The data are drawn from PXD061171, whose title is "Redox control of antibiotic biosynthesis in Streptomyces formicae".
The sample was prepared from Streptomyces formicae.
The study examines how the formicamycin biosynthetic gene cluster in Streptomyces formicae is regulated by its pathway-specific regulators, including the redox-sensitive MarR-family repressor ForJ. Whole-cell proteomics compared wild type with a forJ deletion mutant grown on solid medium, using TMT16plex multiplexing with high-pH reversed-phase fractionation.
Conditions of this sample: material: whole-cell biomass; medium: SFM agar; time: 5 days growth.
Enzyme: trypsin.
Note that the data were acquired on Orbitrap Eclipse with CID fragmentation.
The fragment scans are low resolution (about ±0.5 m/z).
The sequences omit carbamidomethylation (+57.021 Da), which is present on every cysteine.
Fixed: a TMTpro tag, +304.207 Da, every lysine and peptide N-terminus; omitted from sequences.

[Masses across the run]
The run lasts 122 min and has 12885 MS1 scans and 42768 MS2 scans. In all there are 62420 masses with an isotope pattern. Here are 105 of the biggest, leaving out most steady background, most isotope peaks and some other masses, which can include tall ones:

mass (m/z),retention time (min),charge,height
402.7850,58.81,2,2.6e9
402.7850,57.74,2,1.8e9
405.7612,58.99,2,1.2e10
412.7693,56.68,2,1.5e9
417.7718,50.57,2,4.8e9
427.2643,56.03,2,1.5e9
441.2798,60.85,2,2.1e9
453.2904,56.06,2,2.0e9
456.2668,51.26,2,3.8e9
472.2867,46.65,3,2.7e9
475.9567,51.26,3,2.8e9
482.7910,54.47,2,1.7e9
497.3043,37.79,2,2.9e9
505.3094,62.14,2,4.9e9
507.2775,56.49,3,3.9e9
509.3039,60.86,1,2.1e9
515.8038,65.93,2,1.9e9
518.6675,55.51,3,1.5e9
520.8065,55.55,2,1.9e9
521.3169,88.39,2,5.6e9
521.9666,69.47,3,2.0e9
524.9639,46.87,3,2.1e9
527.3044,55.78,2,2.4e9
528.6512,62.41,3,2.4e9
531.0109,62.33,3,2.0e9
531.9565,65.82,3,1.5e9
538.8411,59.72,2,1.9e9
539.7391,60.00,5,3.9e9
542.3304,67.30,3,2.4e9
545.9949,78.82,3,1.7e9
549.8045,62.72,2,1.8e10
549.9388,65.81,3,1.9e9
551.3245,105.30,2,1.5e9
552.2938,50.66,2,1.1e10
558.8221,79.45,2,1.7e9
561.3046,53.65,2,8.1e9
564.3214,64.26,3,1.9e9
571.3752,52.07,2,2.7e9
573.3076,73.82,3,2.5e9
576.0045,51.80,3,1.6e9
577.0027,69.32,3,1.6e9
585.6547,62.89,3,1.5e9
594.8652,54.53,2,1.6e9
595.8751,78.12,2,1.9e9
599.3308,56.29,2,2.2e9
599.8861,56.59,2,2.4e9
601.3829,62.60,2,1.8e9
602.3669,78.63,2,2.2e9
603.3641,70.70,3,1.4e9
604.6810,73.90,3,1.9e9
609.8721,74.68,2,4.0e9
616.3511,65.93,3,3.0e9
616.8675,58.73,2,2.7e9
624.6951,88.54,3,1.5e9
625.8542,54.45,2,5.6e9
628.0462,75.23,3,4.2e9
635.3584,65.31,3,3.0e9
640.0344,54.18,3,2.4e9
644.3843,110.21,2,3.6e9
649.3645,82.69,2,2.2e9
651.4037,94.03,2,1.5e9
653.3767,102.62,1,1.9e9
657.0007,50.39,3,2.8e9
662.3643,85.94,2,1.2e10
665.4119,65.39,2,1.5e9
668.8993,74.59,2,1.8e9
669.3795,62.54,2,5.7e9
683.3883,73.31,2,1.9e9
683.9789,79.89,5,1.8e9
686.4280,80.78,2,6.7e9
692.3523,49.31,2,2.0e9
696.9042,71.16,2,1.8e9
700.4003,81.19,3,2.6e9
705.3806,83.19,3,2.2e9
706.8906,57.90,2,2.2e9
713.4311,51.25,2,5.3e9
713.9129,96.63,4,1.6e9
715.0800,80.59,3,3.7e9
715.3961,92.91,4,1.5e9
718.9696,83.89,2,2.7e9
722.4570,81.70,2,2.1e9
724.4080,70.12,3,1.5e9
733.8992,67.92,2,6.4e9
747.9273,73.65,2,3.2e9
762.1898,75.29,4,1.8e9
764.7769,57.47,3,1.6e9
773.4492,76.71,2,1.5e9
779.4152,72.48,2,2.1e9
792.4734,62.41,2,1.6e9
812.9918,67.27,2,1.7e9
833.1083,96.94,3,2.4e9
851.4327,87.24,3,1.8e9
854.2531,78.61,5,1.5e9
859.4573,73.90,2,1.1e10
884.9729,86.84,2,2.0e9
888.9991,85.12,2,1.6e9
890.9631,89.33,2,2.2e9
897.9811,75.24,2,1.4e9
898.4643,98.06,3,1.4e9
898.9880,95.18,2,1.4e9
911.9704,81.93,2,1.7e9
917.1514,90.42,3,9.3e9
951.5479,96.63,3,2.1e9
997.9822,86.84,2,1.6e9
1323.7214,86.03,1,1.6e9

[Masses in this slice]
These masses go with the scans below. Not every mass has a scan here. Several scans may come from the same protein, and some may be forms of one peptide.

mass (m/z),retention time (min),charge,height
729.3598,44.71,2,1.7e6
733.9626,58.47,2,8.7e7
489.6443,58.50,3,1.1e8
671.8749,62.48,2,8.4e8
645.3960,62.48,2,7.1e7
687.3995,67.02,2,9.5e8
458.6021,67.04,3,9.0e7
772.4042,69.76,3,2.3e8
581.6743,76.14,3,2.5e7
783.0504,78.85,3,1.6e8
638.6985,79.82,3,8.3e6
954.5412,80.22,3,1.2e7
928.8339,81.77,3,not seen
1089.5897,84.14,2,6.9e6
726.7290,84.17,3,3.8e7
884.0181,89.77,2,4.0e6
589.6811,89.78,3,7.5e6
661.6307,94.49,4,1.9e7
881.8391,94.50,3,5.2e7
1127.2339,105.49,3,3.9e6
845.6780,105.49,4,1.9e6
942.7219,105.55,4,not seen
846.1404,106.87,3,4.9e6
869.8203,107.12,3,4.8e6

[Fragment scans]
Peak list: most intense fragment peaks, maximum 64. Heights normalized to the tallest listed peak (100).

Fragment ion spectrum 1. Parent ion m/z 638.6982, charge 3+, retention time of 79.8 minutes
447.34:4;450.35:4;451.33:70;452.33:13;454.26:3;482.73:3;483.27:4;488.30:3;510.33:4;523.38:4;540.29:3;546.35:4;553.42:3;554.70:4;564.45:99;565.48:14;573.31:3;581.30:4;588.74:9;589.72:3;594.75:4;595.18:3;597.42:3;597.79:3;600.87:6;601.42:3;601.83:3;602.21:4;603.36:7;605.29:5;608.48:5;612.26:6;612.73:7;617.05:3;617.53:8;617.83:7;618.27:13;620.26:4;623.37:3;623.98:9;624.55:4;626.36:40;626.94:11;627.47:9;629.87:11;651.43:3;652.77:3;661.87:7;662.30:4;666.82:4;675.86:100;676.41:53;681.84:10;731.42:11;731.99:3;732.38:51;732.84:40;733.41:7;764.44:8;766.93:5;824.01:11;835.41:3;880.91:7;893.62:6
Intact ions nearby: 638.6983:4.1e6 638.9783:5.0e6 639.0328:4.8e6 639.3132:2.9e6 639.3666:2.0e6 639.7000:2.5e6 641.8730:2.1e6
Sequence: FQAIEADDGVLK
Estimated confidence: secure
Annotation: 451.33 (y(1)), 564.45 (y(2)), 565.48 (y(2) 13C), 588.74 (b(8)-18^2), 617.53 (b(9)-18^2), 626.36 (b(9)^2), 651.43 (b(3)), 675.86 (b(10)^2), 732.84 (b(11)^2), 764.44 (b(4)), 893.62 (b(5))

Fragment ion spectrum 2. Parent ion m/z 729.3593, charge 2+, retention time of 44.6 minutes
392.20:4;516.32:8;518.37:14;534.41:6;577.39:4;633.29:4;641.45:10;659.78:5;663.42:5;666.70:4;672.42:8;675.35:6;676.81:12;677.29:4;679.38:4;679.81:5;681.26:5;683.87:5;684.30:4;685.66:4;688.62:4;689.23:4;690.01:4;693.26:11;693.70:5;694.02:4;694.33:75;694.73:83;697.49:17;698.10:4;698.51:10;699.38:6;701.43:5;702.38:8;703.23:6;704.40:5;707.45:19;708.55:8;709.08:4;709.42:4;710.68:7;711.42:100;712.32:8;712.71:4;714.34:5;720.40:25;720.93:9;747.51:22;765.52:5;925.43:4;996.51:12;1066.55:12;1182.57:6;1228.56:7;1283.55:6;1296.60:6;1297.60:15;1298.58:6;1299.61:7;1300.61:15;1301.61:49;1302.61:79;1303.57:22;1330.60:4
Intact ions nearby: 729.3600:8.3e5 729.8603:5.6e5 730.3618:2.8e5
Sequence: SGQTCSAWTR
Estimated confidence: uncertain
Next best: SGQTSCAWTR, outside chance
Two adjacent residues could be the other way round.
Annotation for the leading candidate: 392.20 (b(1)), 516.32 (y(4)-17), 577.39 (b(3)), 720.40 (p-18^2), 925.43 (b(6)), 996.51 (b(7)), 1066.55 (y(9)), 1182.57 (b(8)), 1283.55 (b(9))

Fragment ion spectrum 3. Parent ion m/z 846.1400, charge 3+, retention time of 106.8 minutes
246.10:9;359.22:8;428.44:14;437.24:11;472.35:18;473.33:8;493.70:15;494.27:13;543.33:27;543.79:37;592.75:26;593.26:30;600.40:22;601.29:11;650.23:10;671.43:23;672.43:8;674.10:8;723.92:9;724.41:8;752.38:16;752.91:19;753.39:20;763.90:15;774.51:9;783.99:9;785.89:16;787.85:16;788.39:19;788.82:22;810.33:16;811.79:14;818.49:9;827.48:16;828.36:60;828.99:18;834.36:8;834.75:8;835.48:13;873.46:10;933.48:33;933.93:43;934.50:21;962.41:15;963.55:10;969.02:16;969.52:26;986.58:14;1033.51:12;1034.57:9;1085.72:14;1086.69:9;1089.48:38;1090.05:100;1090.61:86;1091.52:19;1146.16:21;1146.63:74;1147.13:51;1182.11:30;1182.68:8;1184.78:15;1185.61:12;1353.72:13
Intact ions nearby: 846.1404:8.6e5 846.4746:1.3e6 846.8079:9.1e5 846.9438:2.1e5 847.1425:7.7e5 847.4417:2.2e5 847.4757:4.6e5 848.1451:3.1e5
Sequence: AAPETVLVVDFGAQYAQLIAR
Estimated confidence: secure
Annotation: 246.10 (y(2)), 359.22 (y(3)), 472.35 (y(4)), 473.33 (y(4) 13C), 600.40 (y(5)), 601.29 (y(5) 13C), 671.43 (y(6)), 672.43 (y(6) 13C), 723.92 (b(11)^2), 752.91 (b(12)^2), 774.51 (b(5)), 787.85 (b(13)^2), 834.36 (y(7)), 873.46 (b(6)), 933.93 (b(15)^2), 962.41 (y(8)), 963.55 (y(8) 13C), 969.02 (b(16)^2), 986.58 (b(7)), 1033.51 (y(9)), 1034.57 (y(9) 13C), 1085.72 (b(8)), 1086.69 (b(8) 13C), 1090.05 (b(18)^2), 1090.61 (y(10)), 1091.52 (y(10) 13C), 1146.63 (b(19)^2), 1182.11 (b(20)^2), 1184.78 (b(9)), 1185.61 (b(9) 13C)

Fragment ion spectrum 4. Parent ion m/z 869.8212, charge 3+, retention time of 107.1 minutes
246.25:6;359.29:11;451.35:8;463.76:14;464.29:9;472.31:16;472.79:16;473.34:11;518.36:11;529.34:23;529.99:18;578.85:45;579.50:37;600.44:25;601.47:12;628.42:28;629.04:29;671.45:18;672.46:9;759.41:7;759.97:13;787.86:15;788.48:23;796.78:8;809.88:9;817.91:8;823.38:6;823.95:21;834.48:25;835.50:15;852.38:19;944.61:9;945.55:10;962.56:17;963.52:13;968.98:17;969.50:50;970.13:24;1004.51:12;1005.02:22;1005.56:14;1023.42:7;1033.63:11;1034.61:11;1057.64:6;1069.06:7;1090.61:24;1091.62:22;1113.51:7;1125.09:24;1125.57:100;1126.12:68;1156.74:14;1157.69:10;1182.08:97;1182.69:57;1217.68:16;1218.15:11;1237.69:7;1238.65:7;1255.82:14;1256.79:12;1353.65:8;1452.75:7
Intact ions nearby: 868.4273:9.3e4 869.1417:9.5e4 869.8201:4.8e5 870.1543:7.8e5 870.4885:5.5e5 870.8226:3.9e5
Relative to scan 3, the neutral mass is about 71.04 Da heavier. The peaks in common include scan 3's y(3), y(4), y(5), y(6), y(7), y(8), y(9) and y(10). Shifted by that mass, divided by the ion's charge: that scan's b(6) to 944.61 (b(7) here), b(7) to 1057.64 (b(8) here), b(8) to 1156.74 (b(9) here), b(9) to 1255.82 (b(10) here), b(11)^2 to 759.41 (b(12)^2 here).
Sequence: AAAPETVLVVDFGAQYAQLIAR
Estimated confidence: secure
Annotation: 246.25 (y(2)), 359.29 (y(3)), 472.31 (y(4)), 518.36 (b(3)), 529.34 (b(8)^2), 578.85 (b(9)^2), 600.44 (y(5)), 601.47 (y(5) 13C), 628.42 (b(10)^2), 671.45 (y(6)), 672.46 (y(6) 13C), 759.41 (b(12)^2), 787.86 (b(13)^2), 834.48 (y(7)), 835.50 (y(7) 13C), 944.61 (b(7)), 945.55 (y(8)-17), 962.56 (y(8)), 963.52 (y(8) 13C), 969.50 (b(16)^2), 1005.02 (b(17)^2), 1033.63 (y(9)), 1057.64 (b(8)), 1069.06 (b(18)^2), 1090.61 (y(10)), 1125.57 (b(19)^2), 1156.74 (b(9)), 1157.69 (b(9) 13C), 1182.08 (b(20)^2), 1237.69 (y(11)), 1238.65 (y(11) 13C), 1255.82 (b(10)), 1256.79 (b(10) 13C)

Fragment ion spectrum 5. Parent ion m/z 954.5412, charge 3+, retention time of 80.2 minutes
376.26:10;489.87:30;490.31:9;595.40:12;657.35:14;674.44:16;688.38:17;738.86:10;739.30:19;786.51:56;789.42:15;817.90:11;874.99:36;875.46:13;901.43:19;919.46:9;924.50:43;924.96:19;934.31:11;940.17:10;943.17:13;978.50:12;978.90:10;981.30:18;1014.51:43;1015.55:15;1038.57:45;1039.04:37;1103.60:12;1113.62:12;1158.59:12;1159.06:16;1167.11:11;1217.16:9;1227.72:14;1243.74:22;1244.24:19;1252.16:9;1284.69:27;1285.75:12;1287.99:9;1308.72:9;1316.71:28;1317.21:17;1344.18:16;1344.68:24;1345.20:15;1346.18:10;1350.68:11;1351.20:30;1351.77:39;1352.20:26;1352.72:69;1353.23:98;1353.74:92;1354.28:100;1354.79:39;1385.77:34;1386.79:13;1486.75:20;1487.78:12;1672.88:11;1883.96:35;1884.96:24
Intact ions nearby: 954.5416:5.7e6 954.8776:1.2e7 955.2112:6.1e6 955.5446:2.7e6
Sequence: AGIKPNWTTGNVIDEQVAAIR
Estimated confidence: secure
Annotation: 376.26 (b(1)), 489.87 (b(4)^2), 595.40 (b(6)^2), 657.35 (y(6)), 688.38 (b(7)^2), 738.86 (b(8)^2), 786.51 (y(7)), 789.42 (b(9)^2), 817.90 (b(10)^2), 874.99 (b(11)^2), 901.43 (y(8)), 924.50 (b(12)^2), 981.30 (b(13)^2), 1014.51 (y(9)), 1015.55 (y(9) 13C), 1038.57 (b(14)^2), 1103.60 (b(15)^2), 1113.62 (y(10)), 1167.11 (b(16)^2), 1217.16 (b(17)^2), 1227.72 (y(11)), 1252.16 (b(18)^2), 1284.69 (y(12)), 1285.75 (y(12) 13C), 1287.99 (b(19)^2), 1344.68 (b(20)^2), 1385.77 (y(13)), 1386.79 (y(13) 13C), 1486.75 (y(14)), 1487.78 (y(14) 13C), 1672.88 (y(15)), 1883.96 (y(17)), 1884.96 (y(17) 13C)

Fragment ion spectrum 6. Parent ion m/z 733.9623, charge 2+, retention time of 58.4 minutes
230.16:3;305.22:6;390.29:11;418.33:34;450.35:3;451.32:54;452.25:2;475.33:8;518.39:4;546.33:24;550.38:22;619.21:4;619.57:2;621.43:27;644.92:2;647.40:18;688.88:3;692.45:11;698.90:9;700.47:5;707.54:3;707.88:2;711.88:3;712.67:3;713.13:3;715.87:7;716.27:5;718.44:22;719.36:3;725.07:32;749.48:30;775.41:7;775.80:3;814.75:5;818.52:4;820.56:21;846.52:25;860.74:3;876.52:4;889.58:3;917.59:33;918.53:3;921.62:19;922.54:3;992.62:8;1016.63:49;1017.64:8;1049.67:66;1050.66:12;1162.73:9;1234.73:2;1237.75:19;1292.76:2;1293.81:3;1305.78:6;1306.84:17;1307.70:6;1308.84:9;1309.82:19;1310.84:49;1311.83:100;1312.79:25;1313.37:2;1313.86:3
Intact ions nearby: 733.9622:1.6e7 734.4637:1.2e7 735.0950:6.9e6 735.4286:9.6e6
Sequence: IGATAGAAVK
Estimated confidence: secure
Annotation: 390.29 (a(1)), 418.33 (b(1)), 451.32 (y(1)), 452.25 (y(1) 13C), 475.33 (b(2)), 518.39 (a(3)), 546.33 (b(3)), 550.38 (y(2)), 621.43 (y(3)), 647.40 (b(4)), 692.45 (y(4)), 700.47 (b(5)-18), 718.44 (b(5)), 719.36 (b(5) 13C), 725.07 (p-18^2), 749.48 (y(5)), 775.41 (b(6)), 818.52 (a(7)), 820.56 (y(6)), 846.52 (b(7)), 889.58 (a(8)), 917.59 (b(8)), 918.53 (b(8) 13C), 921.62 (y(7)), 922.54 (y(7) 13C), 992.62 (y(8)), 1016.63 (b(9)), 1017.64 (b(9) 13C), 1049.67 (y(9)), 1050.66 (y(9) 13C)

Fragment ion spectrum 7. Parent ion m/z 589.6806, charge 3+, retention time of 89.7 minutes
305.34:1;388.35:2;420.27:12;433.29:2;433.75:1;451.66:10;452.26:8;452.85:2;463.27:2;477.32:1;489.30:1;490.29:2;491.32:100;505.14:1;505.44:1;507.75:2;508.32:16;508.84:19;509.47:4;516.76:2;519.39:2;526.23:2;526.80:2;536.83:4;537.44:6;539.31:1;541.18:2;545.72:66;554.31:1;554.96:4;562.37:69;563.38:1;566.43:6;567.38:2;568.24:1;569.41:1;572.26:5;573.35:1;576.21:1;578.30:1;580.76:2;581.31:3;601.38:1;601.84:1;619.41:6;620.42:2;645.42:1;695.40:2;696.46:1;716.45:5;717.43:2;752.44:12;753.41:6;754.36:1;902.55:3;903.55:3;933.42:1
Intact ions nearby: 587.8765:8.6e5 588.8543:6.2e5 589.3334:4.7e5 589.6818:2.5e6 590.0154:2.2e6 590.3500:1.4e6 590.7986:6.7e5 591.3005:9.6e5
Sequence: QLVAWLGEKD
Estimated confidence: probable
Annotation: 451.66 (b(5)^2), 508.32 (b(6)^2), 536.83 (b(7)^2), 566.43 (y(2)), 567.38 (y(2) 13C), 716.45 (b(4)), 717.43 (b(4) 13C), 752.44 (y(4)), 753.41 (y(4) 13C), 902.55 (b(5))

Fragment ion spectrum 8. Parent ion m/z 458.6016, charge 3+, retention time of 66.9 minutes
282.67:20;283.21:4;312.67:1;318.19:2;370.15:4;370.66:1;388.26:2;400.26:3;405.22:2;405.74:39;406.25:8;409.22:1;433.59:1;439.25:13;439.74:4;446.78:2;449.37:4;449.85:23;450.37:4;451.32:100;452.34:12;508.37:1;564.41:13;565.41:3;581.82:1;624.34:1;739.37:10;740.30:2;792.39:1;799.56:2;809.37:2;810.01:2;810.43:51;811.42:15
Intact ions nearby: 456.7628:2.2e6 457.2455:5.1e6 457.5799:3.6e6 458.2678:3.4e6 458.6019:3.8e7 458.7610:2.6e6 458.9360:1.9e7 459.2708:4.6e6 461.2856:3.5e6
Sequence: GFDDALK
Estimated confidence: secure
Annotation: 282.67 (y(2)^2), 370.15 (b(4)^2), 405.74 (b(5)^2), 451.32 (y(1)), 452.34 (y(1) 13C), 564.41 (y(2)), 565.41 (y(2) 13C), 739.37 (b(4)), 740.30 (b(4) 13C), 810.43 (b(5)), 811.42 (b(5) 13C)

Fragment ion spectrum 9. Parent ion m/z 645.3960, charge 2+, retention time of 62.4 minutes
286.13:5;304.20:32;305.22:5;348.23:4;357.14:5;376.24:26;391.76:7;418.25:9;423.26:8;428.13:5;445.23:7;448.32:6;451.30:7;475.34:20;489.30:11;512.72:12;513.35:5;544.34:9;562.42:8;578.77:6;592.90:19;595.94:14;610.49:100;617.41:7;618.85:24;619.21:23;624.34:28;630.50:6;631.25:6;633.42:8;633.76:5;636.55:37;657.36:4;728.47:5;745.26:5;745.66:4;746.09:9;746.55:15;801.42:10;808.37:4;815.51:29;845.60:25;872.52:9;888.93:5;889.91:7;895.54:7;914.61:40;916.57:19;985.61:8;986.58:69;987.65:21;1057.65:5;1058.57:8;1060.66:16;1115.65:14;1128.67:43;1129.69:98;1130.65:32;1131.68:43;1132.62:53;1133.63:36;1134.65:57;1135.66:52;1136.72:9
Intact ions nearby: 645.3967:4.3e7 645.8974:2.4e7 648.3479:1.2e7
Sequence: AVSALVAAQR
Estimated confidence: secure
Annotation: 286.13 (y(2)-17), 348.23 (a(1)), 357.14 (y(3)-17), 376.24 (b(1)), 445.23 (y(4)), 475.34 (b(2)), 544.34 (y(5) or b(3)-18), 562.42 (b(3)), 633.42 (b(4)), 636.55 (p-18^2), 657.36 (y(6)), 746.55 (b(5)), 815.51 (y(8)), 845.60 (b(6)), 914.61 (y(9)), 916.57 (b(7)), 987.65 (b(8)), 1115.65 (b(9))

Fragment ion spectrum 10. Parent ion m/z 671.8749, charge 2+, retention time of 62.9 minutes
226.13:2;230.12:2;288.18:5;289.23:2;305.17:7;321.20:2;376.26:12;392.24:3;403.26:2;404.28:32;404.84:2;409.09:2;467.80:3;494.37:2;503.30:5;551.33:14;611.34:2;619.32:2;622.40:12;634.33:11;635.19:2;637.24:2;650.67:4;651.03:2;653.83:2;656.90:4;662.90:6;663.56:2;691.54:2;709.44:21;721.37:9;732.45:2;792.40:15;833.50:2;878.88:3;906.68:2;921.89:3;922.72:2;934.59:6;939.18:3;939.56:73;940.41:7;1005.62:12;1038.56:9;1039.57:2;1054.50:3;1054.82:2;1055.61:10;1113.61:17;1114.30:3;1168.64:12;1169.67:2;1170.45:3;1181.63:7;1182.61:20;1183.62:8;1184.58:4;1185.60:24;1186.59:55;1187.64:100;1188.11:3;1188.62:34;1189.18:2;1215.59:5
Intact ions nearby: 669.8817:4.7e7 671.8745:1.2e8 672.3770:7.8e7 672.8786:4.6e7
Sequence: VFASPQAYR
Estimated confidence: secure
Annotation: 321.20 (y(2)-17), 376.26 (a(1)), 392.24 (y(3)-17), 404.28 (b(1)), 551.33 (b(2)), 622.40 (b(3)), 634.33 (y(5)), 635.19 (y(5) 13C), 662.90 (p-18^2), 709.44 (b(4)), 721.37 (y(6)), 792.40 (y(7)), 934.59 (b(6)), 939.56 (y(8)), 940.41 (y(8) 13C), 1005.62 (b(7)), 1168.64 (b(8)), 1169.67 (b(8) 13C)

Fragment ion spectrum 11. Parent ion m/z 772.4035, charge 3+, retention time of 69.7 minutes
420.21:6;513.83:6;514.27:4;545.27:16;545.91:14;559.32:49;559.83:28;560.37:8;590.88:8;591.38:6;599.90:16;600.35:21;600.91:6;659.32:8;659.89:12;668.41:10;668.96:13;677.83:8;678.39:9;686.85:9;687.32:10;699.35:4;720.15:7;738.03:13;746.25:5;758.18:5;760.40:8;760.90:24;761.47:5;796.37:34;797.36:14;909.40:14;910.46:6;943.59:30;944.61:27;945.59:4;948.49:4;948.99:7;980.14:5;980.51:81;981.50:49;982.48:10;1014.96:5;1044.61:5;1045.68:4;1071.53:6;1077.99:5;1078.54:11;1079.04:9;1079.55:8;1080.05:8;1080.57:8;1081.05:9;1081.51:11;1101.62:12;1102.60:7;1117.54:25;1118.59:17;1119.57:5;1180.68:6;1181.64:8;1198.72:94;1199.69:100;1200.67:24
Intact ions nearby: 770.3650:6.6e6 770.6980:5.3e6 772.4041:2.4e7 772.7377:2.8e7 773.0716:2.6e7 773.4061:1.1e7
Sequence: DTCDLAHPGTPSSSIALLR
Estimated confidence: secure
Annotation: 420.21 (b(1)), 513.83 (y(10)-18^2), 545.91 (y(16)^3), 559.32 (b(7)^2), 590.88 (y(12)-18^2), 599.90 (y(12)^2), 668.41 (y(13)^2), 677.83 (b(10)-18^2), 687.32 (b(10)^2), 760.90 (y(15)^2), 796.37 (b(4)), 797.36 (b(4) 13C), 909.40 (b(5)), 910.46 (b(5) 13C), 943.59 (y(9)), 948.49 (y(18)^2), 980.51 (b(6)), 981.50 (b(6) 13C), 1044.61 (y(10)), 1045.68 (y(10) 13C), 1101.62 (y(11)), 1102.60 (y(11) 13C), 1117.54 (b(7)), 1118.59 (b(7) 13C), 1180.68 (y(12)-18), 1181.64 (y(12)-17), 1198.72 (y(12))

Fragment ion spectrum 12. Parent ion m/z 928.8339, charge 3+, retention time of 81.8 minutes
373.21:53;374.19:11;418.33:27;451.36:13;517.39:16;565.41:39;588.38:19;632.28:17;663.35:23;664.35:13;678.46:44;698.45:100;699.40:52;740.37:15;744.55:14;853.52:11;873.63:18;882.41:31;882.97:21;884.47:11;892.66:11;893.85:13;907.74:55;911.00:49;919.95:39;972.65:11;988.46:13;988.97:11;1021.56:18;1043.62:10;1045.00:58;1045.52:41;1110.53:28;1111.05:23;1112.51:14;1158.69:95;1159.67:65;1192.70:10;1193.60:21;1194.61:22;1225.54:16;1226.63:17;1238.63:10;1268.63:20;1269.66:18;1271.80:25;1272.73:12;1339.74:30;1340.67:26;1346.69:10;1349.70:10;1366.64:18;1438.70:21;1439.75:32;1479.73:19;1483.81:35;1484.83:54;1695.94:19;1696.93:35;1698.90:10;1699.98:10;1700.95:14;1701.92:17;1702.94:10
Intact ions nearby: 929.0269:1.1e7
Sequence: STEGSNDTAAQIGQVETLINK
Estimated confidence: probable
Annotation: 451.36 (y(1)), 565.41 (y(2)), 678.46 (y(3)), 740.37 (b(12)^2), 873.63 (b(15)-18^2), 882.41 (b(15)^2), 892.66 (y(5)), 988.46 (b(17)-18^2), 1021.56 (y(6)), 1110.53 (b(19)^2), 1158.69 (b(20)-18^2), 1238.63 (b(10)), 1366.64 (b(11)), 1479.73 (b(12))

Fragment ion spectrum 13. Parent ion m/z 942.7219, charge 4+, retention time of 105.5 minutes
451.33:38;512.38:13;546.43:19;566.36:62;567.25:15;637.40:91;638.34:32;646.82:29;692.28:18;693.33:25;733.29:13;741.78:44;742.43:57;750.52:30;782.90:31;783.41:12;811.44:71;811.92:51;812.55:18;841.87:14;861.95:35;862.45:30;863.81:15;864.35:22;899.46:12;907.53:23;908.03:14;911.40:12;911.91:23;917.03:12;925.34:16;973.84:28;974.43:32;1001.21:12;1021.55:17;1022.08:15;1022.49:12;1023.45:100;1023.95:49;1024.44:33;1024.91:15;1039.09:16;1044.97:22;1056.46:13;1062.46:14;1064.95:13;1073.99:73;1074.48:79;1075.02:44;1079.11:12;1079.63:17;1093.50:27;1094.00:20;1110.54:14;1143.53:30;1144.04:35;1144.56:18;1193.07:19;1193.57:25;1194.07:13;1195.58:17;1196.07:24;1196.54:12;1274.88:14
Sequence: AAVM[Oxidation]SDGASCLVEDYGVTGWGETLDLLADK
Estimated confidence: secure
Annotation: 451.33 (y(1)), 546.43 (b(3) or y(7)^2), 566.36 (y(2)), 567.25 (y(2) 13C), 637.40 (y(3)), 638.34 (y(3) 13C), 693.33 (b(4)), 750.52 (y(4)), 782.90 (y(11)^2), 811.44 (y(12)^2), 861.95 (y(13)^2), 974.43 (b(16)^2), 1021.55 (y(16)^2), 1023.95 (b(17)^2), 1074.48 (b(18)^2), 1079.11 (y(17)^2), 1093.50 (b(19)-18^2 or b(9)-17), 1110.54 (b(9)), 1144.04 (y(18)^2), 1193.07 (y(19)^2), 1195.58 (b(20)^2)

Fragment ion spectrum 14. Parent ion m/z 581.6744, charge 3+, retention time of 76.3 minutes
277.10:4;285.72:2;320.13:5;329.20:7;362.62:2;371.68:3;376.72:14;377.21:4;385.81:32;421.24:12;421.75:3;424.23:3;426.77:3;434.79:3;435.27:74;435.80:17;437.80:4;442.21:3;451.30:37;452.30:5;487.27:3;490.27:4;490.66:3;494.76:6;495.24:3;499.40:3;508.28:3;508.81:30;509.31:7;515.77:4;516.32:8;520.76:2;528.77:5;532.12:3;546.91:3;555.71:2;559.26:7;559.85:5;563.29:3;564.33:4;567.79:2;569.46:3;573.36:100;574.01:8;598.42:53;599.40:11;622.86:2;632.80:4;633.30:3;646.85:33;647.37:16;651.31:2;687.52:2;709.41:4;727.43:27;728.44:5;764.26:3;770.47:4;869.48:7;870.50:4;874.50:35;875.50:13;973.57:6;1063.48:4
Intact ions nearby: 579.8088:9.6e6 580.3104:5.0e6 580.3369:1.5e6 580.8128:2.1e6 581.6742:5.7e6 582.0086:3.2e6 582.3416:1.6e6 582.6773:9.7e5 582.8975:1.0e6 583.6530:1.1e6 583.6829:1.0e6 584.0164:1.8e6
Sequence: HQSLVFEFK
Estimated confidence: secure
Annotation: 376.72 (b(4)-18^2), 385.81 (b(4)^2), 435.27 (b(5)^2), 437.80 (y(4)^2), 442.21 (b(1)), 451.30 (y(1)), 452.30 (y(1) 13C), 487.27 (y(5)^2), 508.81 (b(6)^2), 573.36 (b(7)^2), 598.42 (y(2)), 599.40 (y(2) 13C), 646.85 (b(8)^2), 709.41 (y(3)-18), 727.43 (y(3)), 728.44 (y(3) 13C), 770.47 (b(4)), 869.48 (b(5)), 870.50 (b(5) 13C), 874.50 (y(4)), 875.50 (y(4) 13C), 973.57 (y(5))

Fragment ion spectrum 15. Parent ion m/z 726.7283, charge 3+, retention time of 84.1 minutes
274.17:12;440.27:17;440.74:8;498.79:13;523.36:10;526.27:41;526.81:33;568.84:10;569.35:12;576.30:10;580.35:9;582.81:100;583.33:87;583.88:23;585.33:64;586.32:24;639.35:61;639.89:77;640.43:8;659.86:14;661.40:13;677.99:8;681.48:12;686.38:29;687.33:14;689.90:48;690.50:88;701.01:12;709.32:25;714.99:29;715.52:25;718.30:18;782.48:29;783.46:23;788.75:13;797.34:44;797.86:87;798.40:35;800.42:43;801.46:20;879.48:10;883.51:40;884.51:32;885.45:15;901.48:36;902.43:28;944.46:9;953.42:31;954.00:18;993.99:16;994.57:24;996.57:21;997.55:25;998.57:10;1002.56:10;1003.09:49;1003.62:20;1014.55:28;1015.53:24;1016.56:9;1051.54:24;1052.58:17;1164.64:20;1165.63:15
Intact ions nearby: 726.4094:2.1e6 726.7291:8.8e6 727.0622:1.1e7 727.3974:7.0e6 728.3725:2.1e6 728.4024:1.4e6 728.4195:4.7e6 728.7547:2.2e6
Sequence: AAEFGVN[Deamidated]GIITNTPDVVR
Estimated confidence: secure
Annotation: 274.17 (y(2)), 576.30 (b(3)), 582.81 (b(9)^2), 585.33 (y(5)), 586.32 (y(5) 13C), 639.35 (b(10)^2), 686.38 (y(6)), 687.33 (y(6) 13C), 689.90 (b(11)^2), 797.86 (b(13)^2), 800.42 (y(7)), 801.46 (y(7) 13C), 879.48 (b(6)), 901.48 (y(8)), 953.42 (b(16)^2), 994.57 (b(7)), 996.57 (y(9)-18), 997.55 (y(9)-17), 998.57 (y(9)-17 13C), 1002.56 (b(17)^2), 1014.55 (y(9)), 1051.54 (b(8)), 1052.58 (b(8) 13C), 1164.64 (b(9)), 1165.63 (b(9) 13C)

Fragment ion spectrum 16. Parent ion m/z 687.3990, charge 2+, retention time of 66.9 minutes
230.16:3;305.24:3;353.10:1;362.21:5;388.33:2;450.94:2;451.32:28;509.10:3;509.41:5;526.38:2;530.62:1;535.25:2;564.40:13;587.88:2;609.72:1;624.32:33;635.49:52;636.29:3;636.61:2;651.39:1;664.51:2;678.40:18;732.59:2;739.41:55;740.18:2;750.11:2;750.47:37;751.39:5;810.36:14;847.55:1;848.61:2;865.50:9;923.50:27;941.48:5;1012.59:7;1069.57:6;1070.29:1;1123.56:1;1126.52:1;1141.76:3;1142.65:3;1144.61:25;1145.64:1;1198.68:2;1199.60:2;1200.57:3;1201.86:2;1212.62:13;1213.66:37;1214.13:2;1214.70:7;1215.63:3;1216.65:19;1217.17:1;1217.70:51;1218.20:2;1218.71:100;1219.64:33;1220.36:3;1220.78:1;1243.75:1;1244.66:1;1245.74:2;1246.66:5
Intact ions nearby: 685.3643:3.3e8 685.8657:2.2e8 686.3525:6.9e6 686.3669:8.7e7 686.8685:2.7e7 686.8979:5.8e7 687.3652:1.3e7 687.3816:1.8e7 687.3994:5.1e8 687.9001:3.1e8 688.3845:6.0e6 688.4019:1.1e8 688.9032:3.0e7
Same neutral mass as scan 8, in a different charge state and at about the same time. Recurring here: scan 8's b(4), b(5), y(1) and y(2).
Sequence: GFDDALK
Estimated confidence: secure
Annotation: 362.21 (b(1)), 451.32 (y(1)), 509.41 (b(2)), 564.40 (y(2)), 624.32 (b(3)), 635.49 (y(3)), 636.29 (y(3) 13C), 678.40 (p-18^2), 739.41 (b(4)), 750.47 (y(4)), 751.39 (y(4) 13C), 810.36 (b(5)), 865.50 (y(5)), 923.50 (b(6)), 1012.59 (y(6))

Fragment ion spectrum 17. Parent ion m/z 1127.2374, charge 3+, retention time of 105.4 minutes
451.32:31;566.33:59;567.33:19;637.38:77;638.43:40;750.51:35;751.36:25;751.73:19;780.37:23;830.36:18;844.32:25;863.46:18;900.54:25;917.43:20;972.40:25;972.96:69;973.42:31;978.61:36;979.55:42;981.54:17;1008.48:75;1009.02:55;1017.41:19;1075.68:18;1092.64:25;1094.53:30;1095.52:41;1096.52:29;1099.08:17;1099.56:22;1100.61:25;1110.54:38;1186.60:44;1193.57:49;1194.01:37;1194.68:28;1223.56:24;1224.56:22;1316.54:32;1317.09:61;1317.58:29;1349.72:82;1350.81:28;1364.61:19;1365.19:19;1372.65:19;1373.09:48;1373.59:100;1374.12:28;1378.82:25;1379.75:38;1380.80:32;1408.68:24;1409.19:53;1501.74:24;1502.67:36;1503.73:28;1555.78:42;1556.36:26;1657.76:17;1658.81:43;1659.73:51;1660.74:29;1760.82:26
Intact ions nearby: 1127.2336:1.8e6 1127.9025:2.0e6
Compared with scan 13, this peptide measures about 388.17 Da lighter. The peaks in common include scan 13's y(1), y(2), y(3) and y(4).
Sequence: SDGASCLVEDYGVTGWGETLDLLADK
Estimated confidence: secure
Annotation: 451.32 (y(1)), 566.33 (y(2)), 567.33 (y(2) 13C), 637.38 (y(3)), 638.43 (y(3) 13C), 750.51 (y(4)), 863.46 (y(5)), 978.61 (y(6)), 1094.53 (b(8) or b(18)^2), 1193.57 (y(19)^2), 1223.56 (b(9)), 1224.56 (b(9) 13C), 1372.65 (b(23)^2), 1373.59 (y(22)^2), 1378.82 (y(10)), 1409.19 (y(23)^2), 1501.74 (b(11)), 1657.76 (b(13))

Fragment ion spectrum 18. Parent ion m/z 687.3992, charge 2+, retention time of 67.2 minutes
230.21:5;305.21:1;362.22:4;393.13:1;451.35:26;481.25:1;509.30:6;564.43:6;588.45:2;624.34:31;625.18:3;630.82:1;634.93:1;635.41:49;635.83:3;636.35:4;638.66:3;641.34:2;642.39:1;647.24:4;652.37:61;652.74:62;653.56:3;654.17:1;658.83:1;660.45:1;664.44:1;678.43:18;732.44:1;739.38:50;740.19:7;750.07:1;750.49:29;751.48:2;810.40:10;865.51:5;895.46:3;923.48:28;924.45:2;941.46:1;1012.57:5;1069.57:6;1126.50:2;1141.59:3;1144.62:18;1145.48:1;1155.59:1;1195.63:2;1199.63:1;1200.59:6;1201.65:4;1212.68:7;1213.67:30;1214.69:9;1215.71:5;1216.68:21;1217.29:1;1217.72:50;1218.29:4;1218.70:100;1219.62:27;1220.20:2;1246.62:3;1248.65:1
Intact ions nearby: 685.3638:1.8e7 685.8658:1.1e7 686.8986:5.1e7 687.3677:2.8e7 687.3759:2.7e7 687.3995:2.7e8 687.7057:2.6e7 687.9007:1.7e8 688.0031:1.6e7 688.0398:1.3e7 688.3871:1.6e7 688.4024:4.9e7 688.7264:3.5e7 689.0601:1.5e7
The same precursor as scan 16 and at about the same time. The peaks in common include that scan's b(5), b(6), y(1), y(2), y(3), y(4), y(5) and y(6).
Sequence: GFDDALK
Estimated confidence: secure
Annotation: 362.22 (b(1)), 451.35 (y(1)), 509.30 (b(2)), 564.43 (y(2)), 624.34 (b(3)), 625.18 (b(3) 13C), 635.41 (y(3)), 678.43 (p-18^2), 739.38 (b(4)), 740.19 (b(4) 13C), 750.49 (y(4)), 751.48 (y(4) 13C), 810.40 (b(5)), 865.51 (y(5)), 895.46 (a(6)), 923.48 (b(6)), 924.45 (b(6) 13C), 1012.57 (y(6))

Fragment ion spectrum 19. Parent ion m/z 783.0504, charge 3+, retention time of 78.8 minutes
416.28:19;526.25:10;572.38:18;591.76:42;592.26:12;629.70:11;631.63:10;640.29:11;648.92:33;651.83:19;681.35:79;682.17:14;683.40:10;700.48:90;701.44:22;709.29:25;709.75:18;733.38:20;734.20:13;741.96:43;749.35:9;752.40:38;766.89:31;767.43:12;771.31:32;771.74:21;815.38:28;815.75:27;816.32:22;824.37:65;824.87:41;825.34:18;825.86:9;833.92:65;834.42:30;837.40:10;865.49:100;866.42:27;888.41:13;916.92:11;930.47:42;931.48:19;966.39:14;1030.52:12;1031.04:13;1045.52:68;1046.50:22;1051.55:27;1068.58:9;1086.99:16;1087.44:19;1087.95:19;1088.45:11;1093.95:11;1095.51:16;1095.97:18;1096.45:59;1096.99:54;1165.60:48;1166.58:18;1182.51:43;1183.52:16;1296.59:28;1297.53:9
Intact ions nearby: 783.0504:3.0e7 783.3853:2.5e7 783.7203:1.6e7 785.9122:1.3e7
Sequence: NFDALWNHDDDQGVGALR
Estimated confidence: secure
Annotation: 416.28 (y(4)), 572.38 (y(6)), 591.76 (y(11)^2), 648.92 (y(12)^2), 651.83 (b(8)^2), 681.35 (b(3)), 682.17 (b(3) 13C), 700.48 (y(7)), 701.44 (y(7) 13C), 709.29 (b(9)^2), 741.96 (y(13)^2), 752.40 (b(4)), 766.89 (b(10)^2), 815.38 (y(8) or b(11)-18^2), 824.37 (b(11)^2), 833.92 (y(15)^2), 865.49 (b(5)), 866.42 (b(5) 13C), 888.41 (b(12)^2), 916.92 (b(13)^2), 930.47 (y(9)), 931.48 (y(9) 13C), 966.39 (b(14)^2), 1030.52 (b(16)^2), 1045.52 (y(10)), 1046.50 (y(10) 13C), 1051.55 (b(6)), 1086.99 (b(17)^2), 1165.60 (b(7)), 1166.58 (b(7) 13C), 1182.51 (y(11)), 1183.52 (y(11) 13C), 1296.59 (y(12)), 1297.53 (y(12) 13C)

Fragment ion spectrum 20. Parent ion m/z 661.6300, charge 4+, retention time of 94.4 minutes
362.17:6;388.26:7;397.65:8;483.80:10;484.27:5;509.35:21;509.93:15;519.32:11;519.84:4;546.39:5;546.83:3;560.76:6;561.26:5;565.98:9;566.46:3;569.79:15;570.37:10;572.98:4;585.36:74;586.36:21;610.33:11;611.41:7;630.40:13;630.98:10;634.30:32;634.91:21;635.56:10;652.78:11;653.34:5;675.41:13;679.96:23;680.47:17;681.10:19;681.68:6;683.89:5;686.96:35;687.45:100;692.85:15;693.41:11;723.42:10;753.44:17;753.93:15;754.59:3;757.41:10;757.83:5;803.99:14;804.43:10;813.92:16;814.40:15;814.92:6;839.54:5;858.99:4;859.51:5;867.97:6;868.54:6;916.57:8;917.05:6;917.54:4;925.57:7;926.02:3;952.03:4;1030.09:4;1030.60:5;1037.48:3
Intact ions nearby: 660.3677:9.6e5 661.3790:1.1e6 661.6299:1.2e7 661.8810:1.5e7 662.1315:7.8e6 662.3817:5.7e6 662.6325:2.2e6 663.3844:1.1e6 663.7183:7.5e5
Sequence: FSALADGATFVELKPAELR
Estimated confidence: secure
Annotation: 509.35 (y(6)^2), 565.98 (y(7)^2), 569.79 (b(9)^2), 585.36 (y(5)), 586.36 (y(5) 13C), 610.33 (b(3)), 630.40 (y(8)^2), 634.30 (b(10)-18^2), 679.96 (y(9)^2), 692.85 (b(11)^2), 723.42 (b(4)), 753.44 (y(10)^2), 757.41 (b(12)^2), 803.99 (y(11)^2), 813.92 (b(13)^2), 839.54 (y(12)^2), 867.97 (y(13)^2), 925.57 (y(14)^2), 1030.09 (b(14)^2), 1037.48 (b(8))

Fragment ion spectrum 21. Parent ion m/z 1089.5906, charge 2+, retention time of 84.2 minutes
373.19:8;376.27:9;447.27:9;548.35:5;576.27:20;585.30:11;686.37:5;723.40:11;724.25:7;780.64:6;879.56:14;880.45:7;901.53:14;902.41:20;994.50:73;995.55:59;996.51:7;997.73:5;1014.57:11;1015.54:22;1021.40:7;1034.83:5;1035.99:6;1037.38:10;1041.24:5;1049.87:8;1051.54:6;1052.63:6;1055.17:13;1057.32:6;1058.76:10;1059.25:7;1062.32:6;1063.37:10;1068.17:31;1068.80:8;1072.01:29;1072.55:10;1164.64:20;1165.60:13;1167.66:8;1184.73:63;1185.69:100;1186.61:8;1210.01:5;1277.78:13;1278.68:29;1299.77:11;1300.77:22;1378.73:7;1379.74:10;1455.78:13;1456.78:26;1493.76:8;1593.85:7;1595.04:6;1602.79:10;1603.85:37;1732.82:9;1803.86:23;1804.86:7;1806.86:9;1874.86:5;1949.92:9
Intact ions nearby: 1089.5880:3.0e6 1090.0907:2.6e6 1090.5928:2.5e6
Same neutral mass as scan 15, at another charge and at about the same time. Shared peaks include scan 15's b(6), b(7), b(8), b(9), y(5), y(6), y(8) and y(9).
Sequence: AAEFGVN[Deamidated]GIITNTPDVVR
Estimated confidence: secure
Annotation: 373.19 (y(3)), 376.27 (b(1)), 447.27 (b(2)), 548.35 (a(3)), 576.27 (b(3)), 585.30 (y(5)), 686.37 (y(6)), 723.40 (b(4)), 724.25 (b(4) 13C), 879.56 (b(6)), 880.45 (b(6) 13C), 901.53 (y(8)), 994.50 (b(7)), 995.55 (b(7) 13C), 1014.57 (y(9)), 1051.54 (b(8)), 1164.64 (b(9)), 1165.60 (b(9) 13C), 1167.66 (y(11)-17), 1184.73 (y(11)), 1277.78 (b(10)), 1299.77 (y(12)), 1378.73 (b(11)), 1455.78 (y(14)), 1593.85 (b(13)), 1595.04 (b(13) 13C), 1602.79 (y(15))

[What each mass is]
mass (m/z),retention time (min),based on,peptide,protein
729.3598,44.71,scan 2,SGQTCSAWTR (uncertain),"Aldehyde dehydrogenase family protein (A0ABY3WNH9), if the peptide is right"
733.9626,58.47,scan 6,IGATAGAAVK,Aldehyde dehydrogenase family protein (A0ABY3WNH9)
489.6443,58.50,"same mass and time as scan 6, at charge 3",IGATAGAAVK,Aldehyde dehydrogenase family protein (A0ABY3WNH9)
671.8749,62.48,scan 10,VFASPQAYR,"Ribose ABC transporter, periplasmic ribose-binding protein RbsB (A0A291QKB2)"
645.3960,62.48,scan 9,AVSALVAAQR,Uncharacterized protein (A0A291Q287)
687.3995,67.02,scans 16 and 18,GFDDALK,"Ribose ABC transporter, periplasmic ribose-binding protein RbsB (A0A291QKB2)"
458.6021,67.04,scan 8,GFDDALK,"Ribose ABC transporter, periplasmic ribose-binding protein RbsB (A0A291QKB2)"
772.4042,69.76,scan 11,DTCDLAHPGTPSSSIALLR,Uncharacterized protein (A0A291Q287)
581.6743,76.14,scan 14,HQSLVFEFK,Glycerophosphoryl diester phosphodiesterase (A0A291Q610)
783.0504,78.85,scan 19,NFDALWNHDDDQGVGALR,"Ribose ABC transporter, periplasmic ribose-binding protein RbsB (A0A291QKB2)"
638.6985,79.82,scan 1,FQAIEADDGVLK,"Ribose ABC transporter, periplasmic ribose-binding protein RbsB (A0A291QKB2)"
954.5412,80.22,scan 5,AGIKPNWTTGNVIDEQVAAIR,guaA
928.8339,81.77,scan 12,STEGSNDTAAQIGQVETLINK,"Ribose ABC transporter, periplasmic ribose-binding protein RbsB (A0A291QKB2)"
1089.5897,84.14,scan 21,AAEFGVN[Deamidated]GIITNTPDVVR,Glycerophosphoryl diester phosphodiesterase (A0A291Q610)
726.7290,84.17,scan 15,AAEFGVN[Deamidated]GIITNTPDVVR,Glycerophosphoryl diester phosphodiesterase (A0A291Q610)
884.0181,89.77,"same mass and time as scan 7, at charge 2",QLVAWLGEKD,Aminopeptidase N (A0A291Q691)
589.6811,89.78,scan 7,QLVAWLGEKD,Aminopeptidase N (A0A291Q691)
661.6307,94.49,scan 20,FSALADGATFVELKPAELR,Aminopeptidase N (A0A291Q691)
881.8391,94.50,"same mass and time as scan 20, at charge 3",FSALADGATFVELKPAELR,Aminopeptidase N (A0A291Q691)
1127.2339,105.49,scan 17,SDGASCLVEDYGVTGWGETLDLLADK,Uncharacterized protein (A0A291Q287)
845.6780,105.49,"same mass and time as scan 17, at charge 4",SDGASCLVEDYGVTGWGETLDLLADK,Uncharacterized protein (A0A291Q287)
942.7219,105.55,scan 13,AAVM[Oxidation]SDGASCLVEDYGVTGWGETLDLLADK,Uncharacterized protein (A0A291Q287)
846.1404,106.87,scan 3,AAPETVLVVDFGAQYAQLIAR,guaA
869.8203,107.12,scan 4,AAAPETVLVVDFGAQYAQLIAR,guaA

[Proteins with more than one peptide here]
- Scans 1, 8, 10, 12, 16, 18 and 19: 5 peptides of Ribose ABC transporter, periplasmic ribose-binding protein RbsB (KY5_6928, A0A291QKB2). These scans cover residues 87-107, 142-150, 198-204, 237-254 and 276-287 of its 346 residues.
- Scans 3, 4 and 5: 3 peptides of GMP synthase [glutamine-hydrolyzing] (guaA, A0A291QE45). These scans cover residues 8-29 and 199-219 of its 526 residues.
- Scans 7 and 20: 2 peptides of Aminopeptidase N (KY5_1979c, A0A291Q691). These scans cover residues 46-64 and 392-401 of its 842 residues.
- Scans 9, 11, 13 and 17: 4 peptides of Uncharacterized protein (KY5_0694c, A0A291Q287). These scans cover residues 87-105, 161-170 and 205-234 of its 276 residues.
- Scans 14, 15 and 21: 2 peptides of Glycerophosphoryl diester phosphodiesterase (KY5_1899, A0A291Q610). These scans cover residues 151-159 and 275-292 of its 298 residues.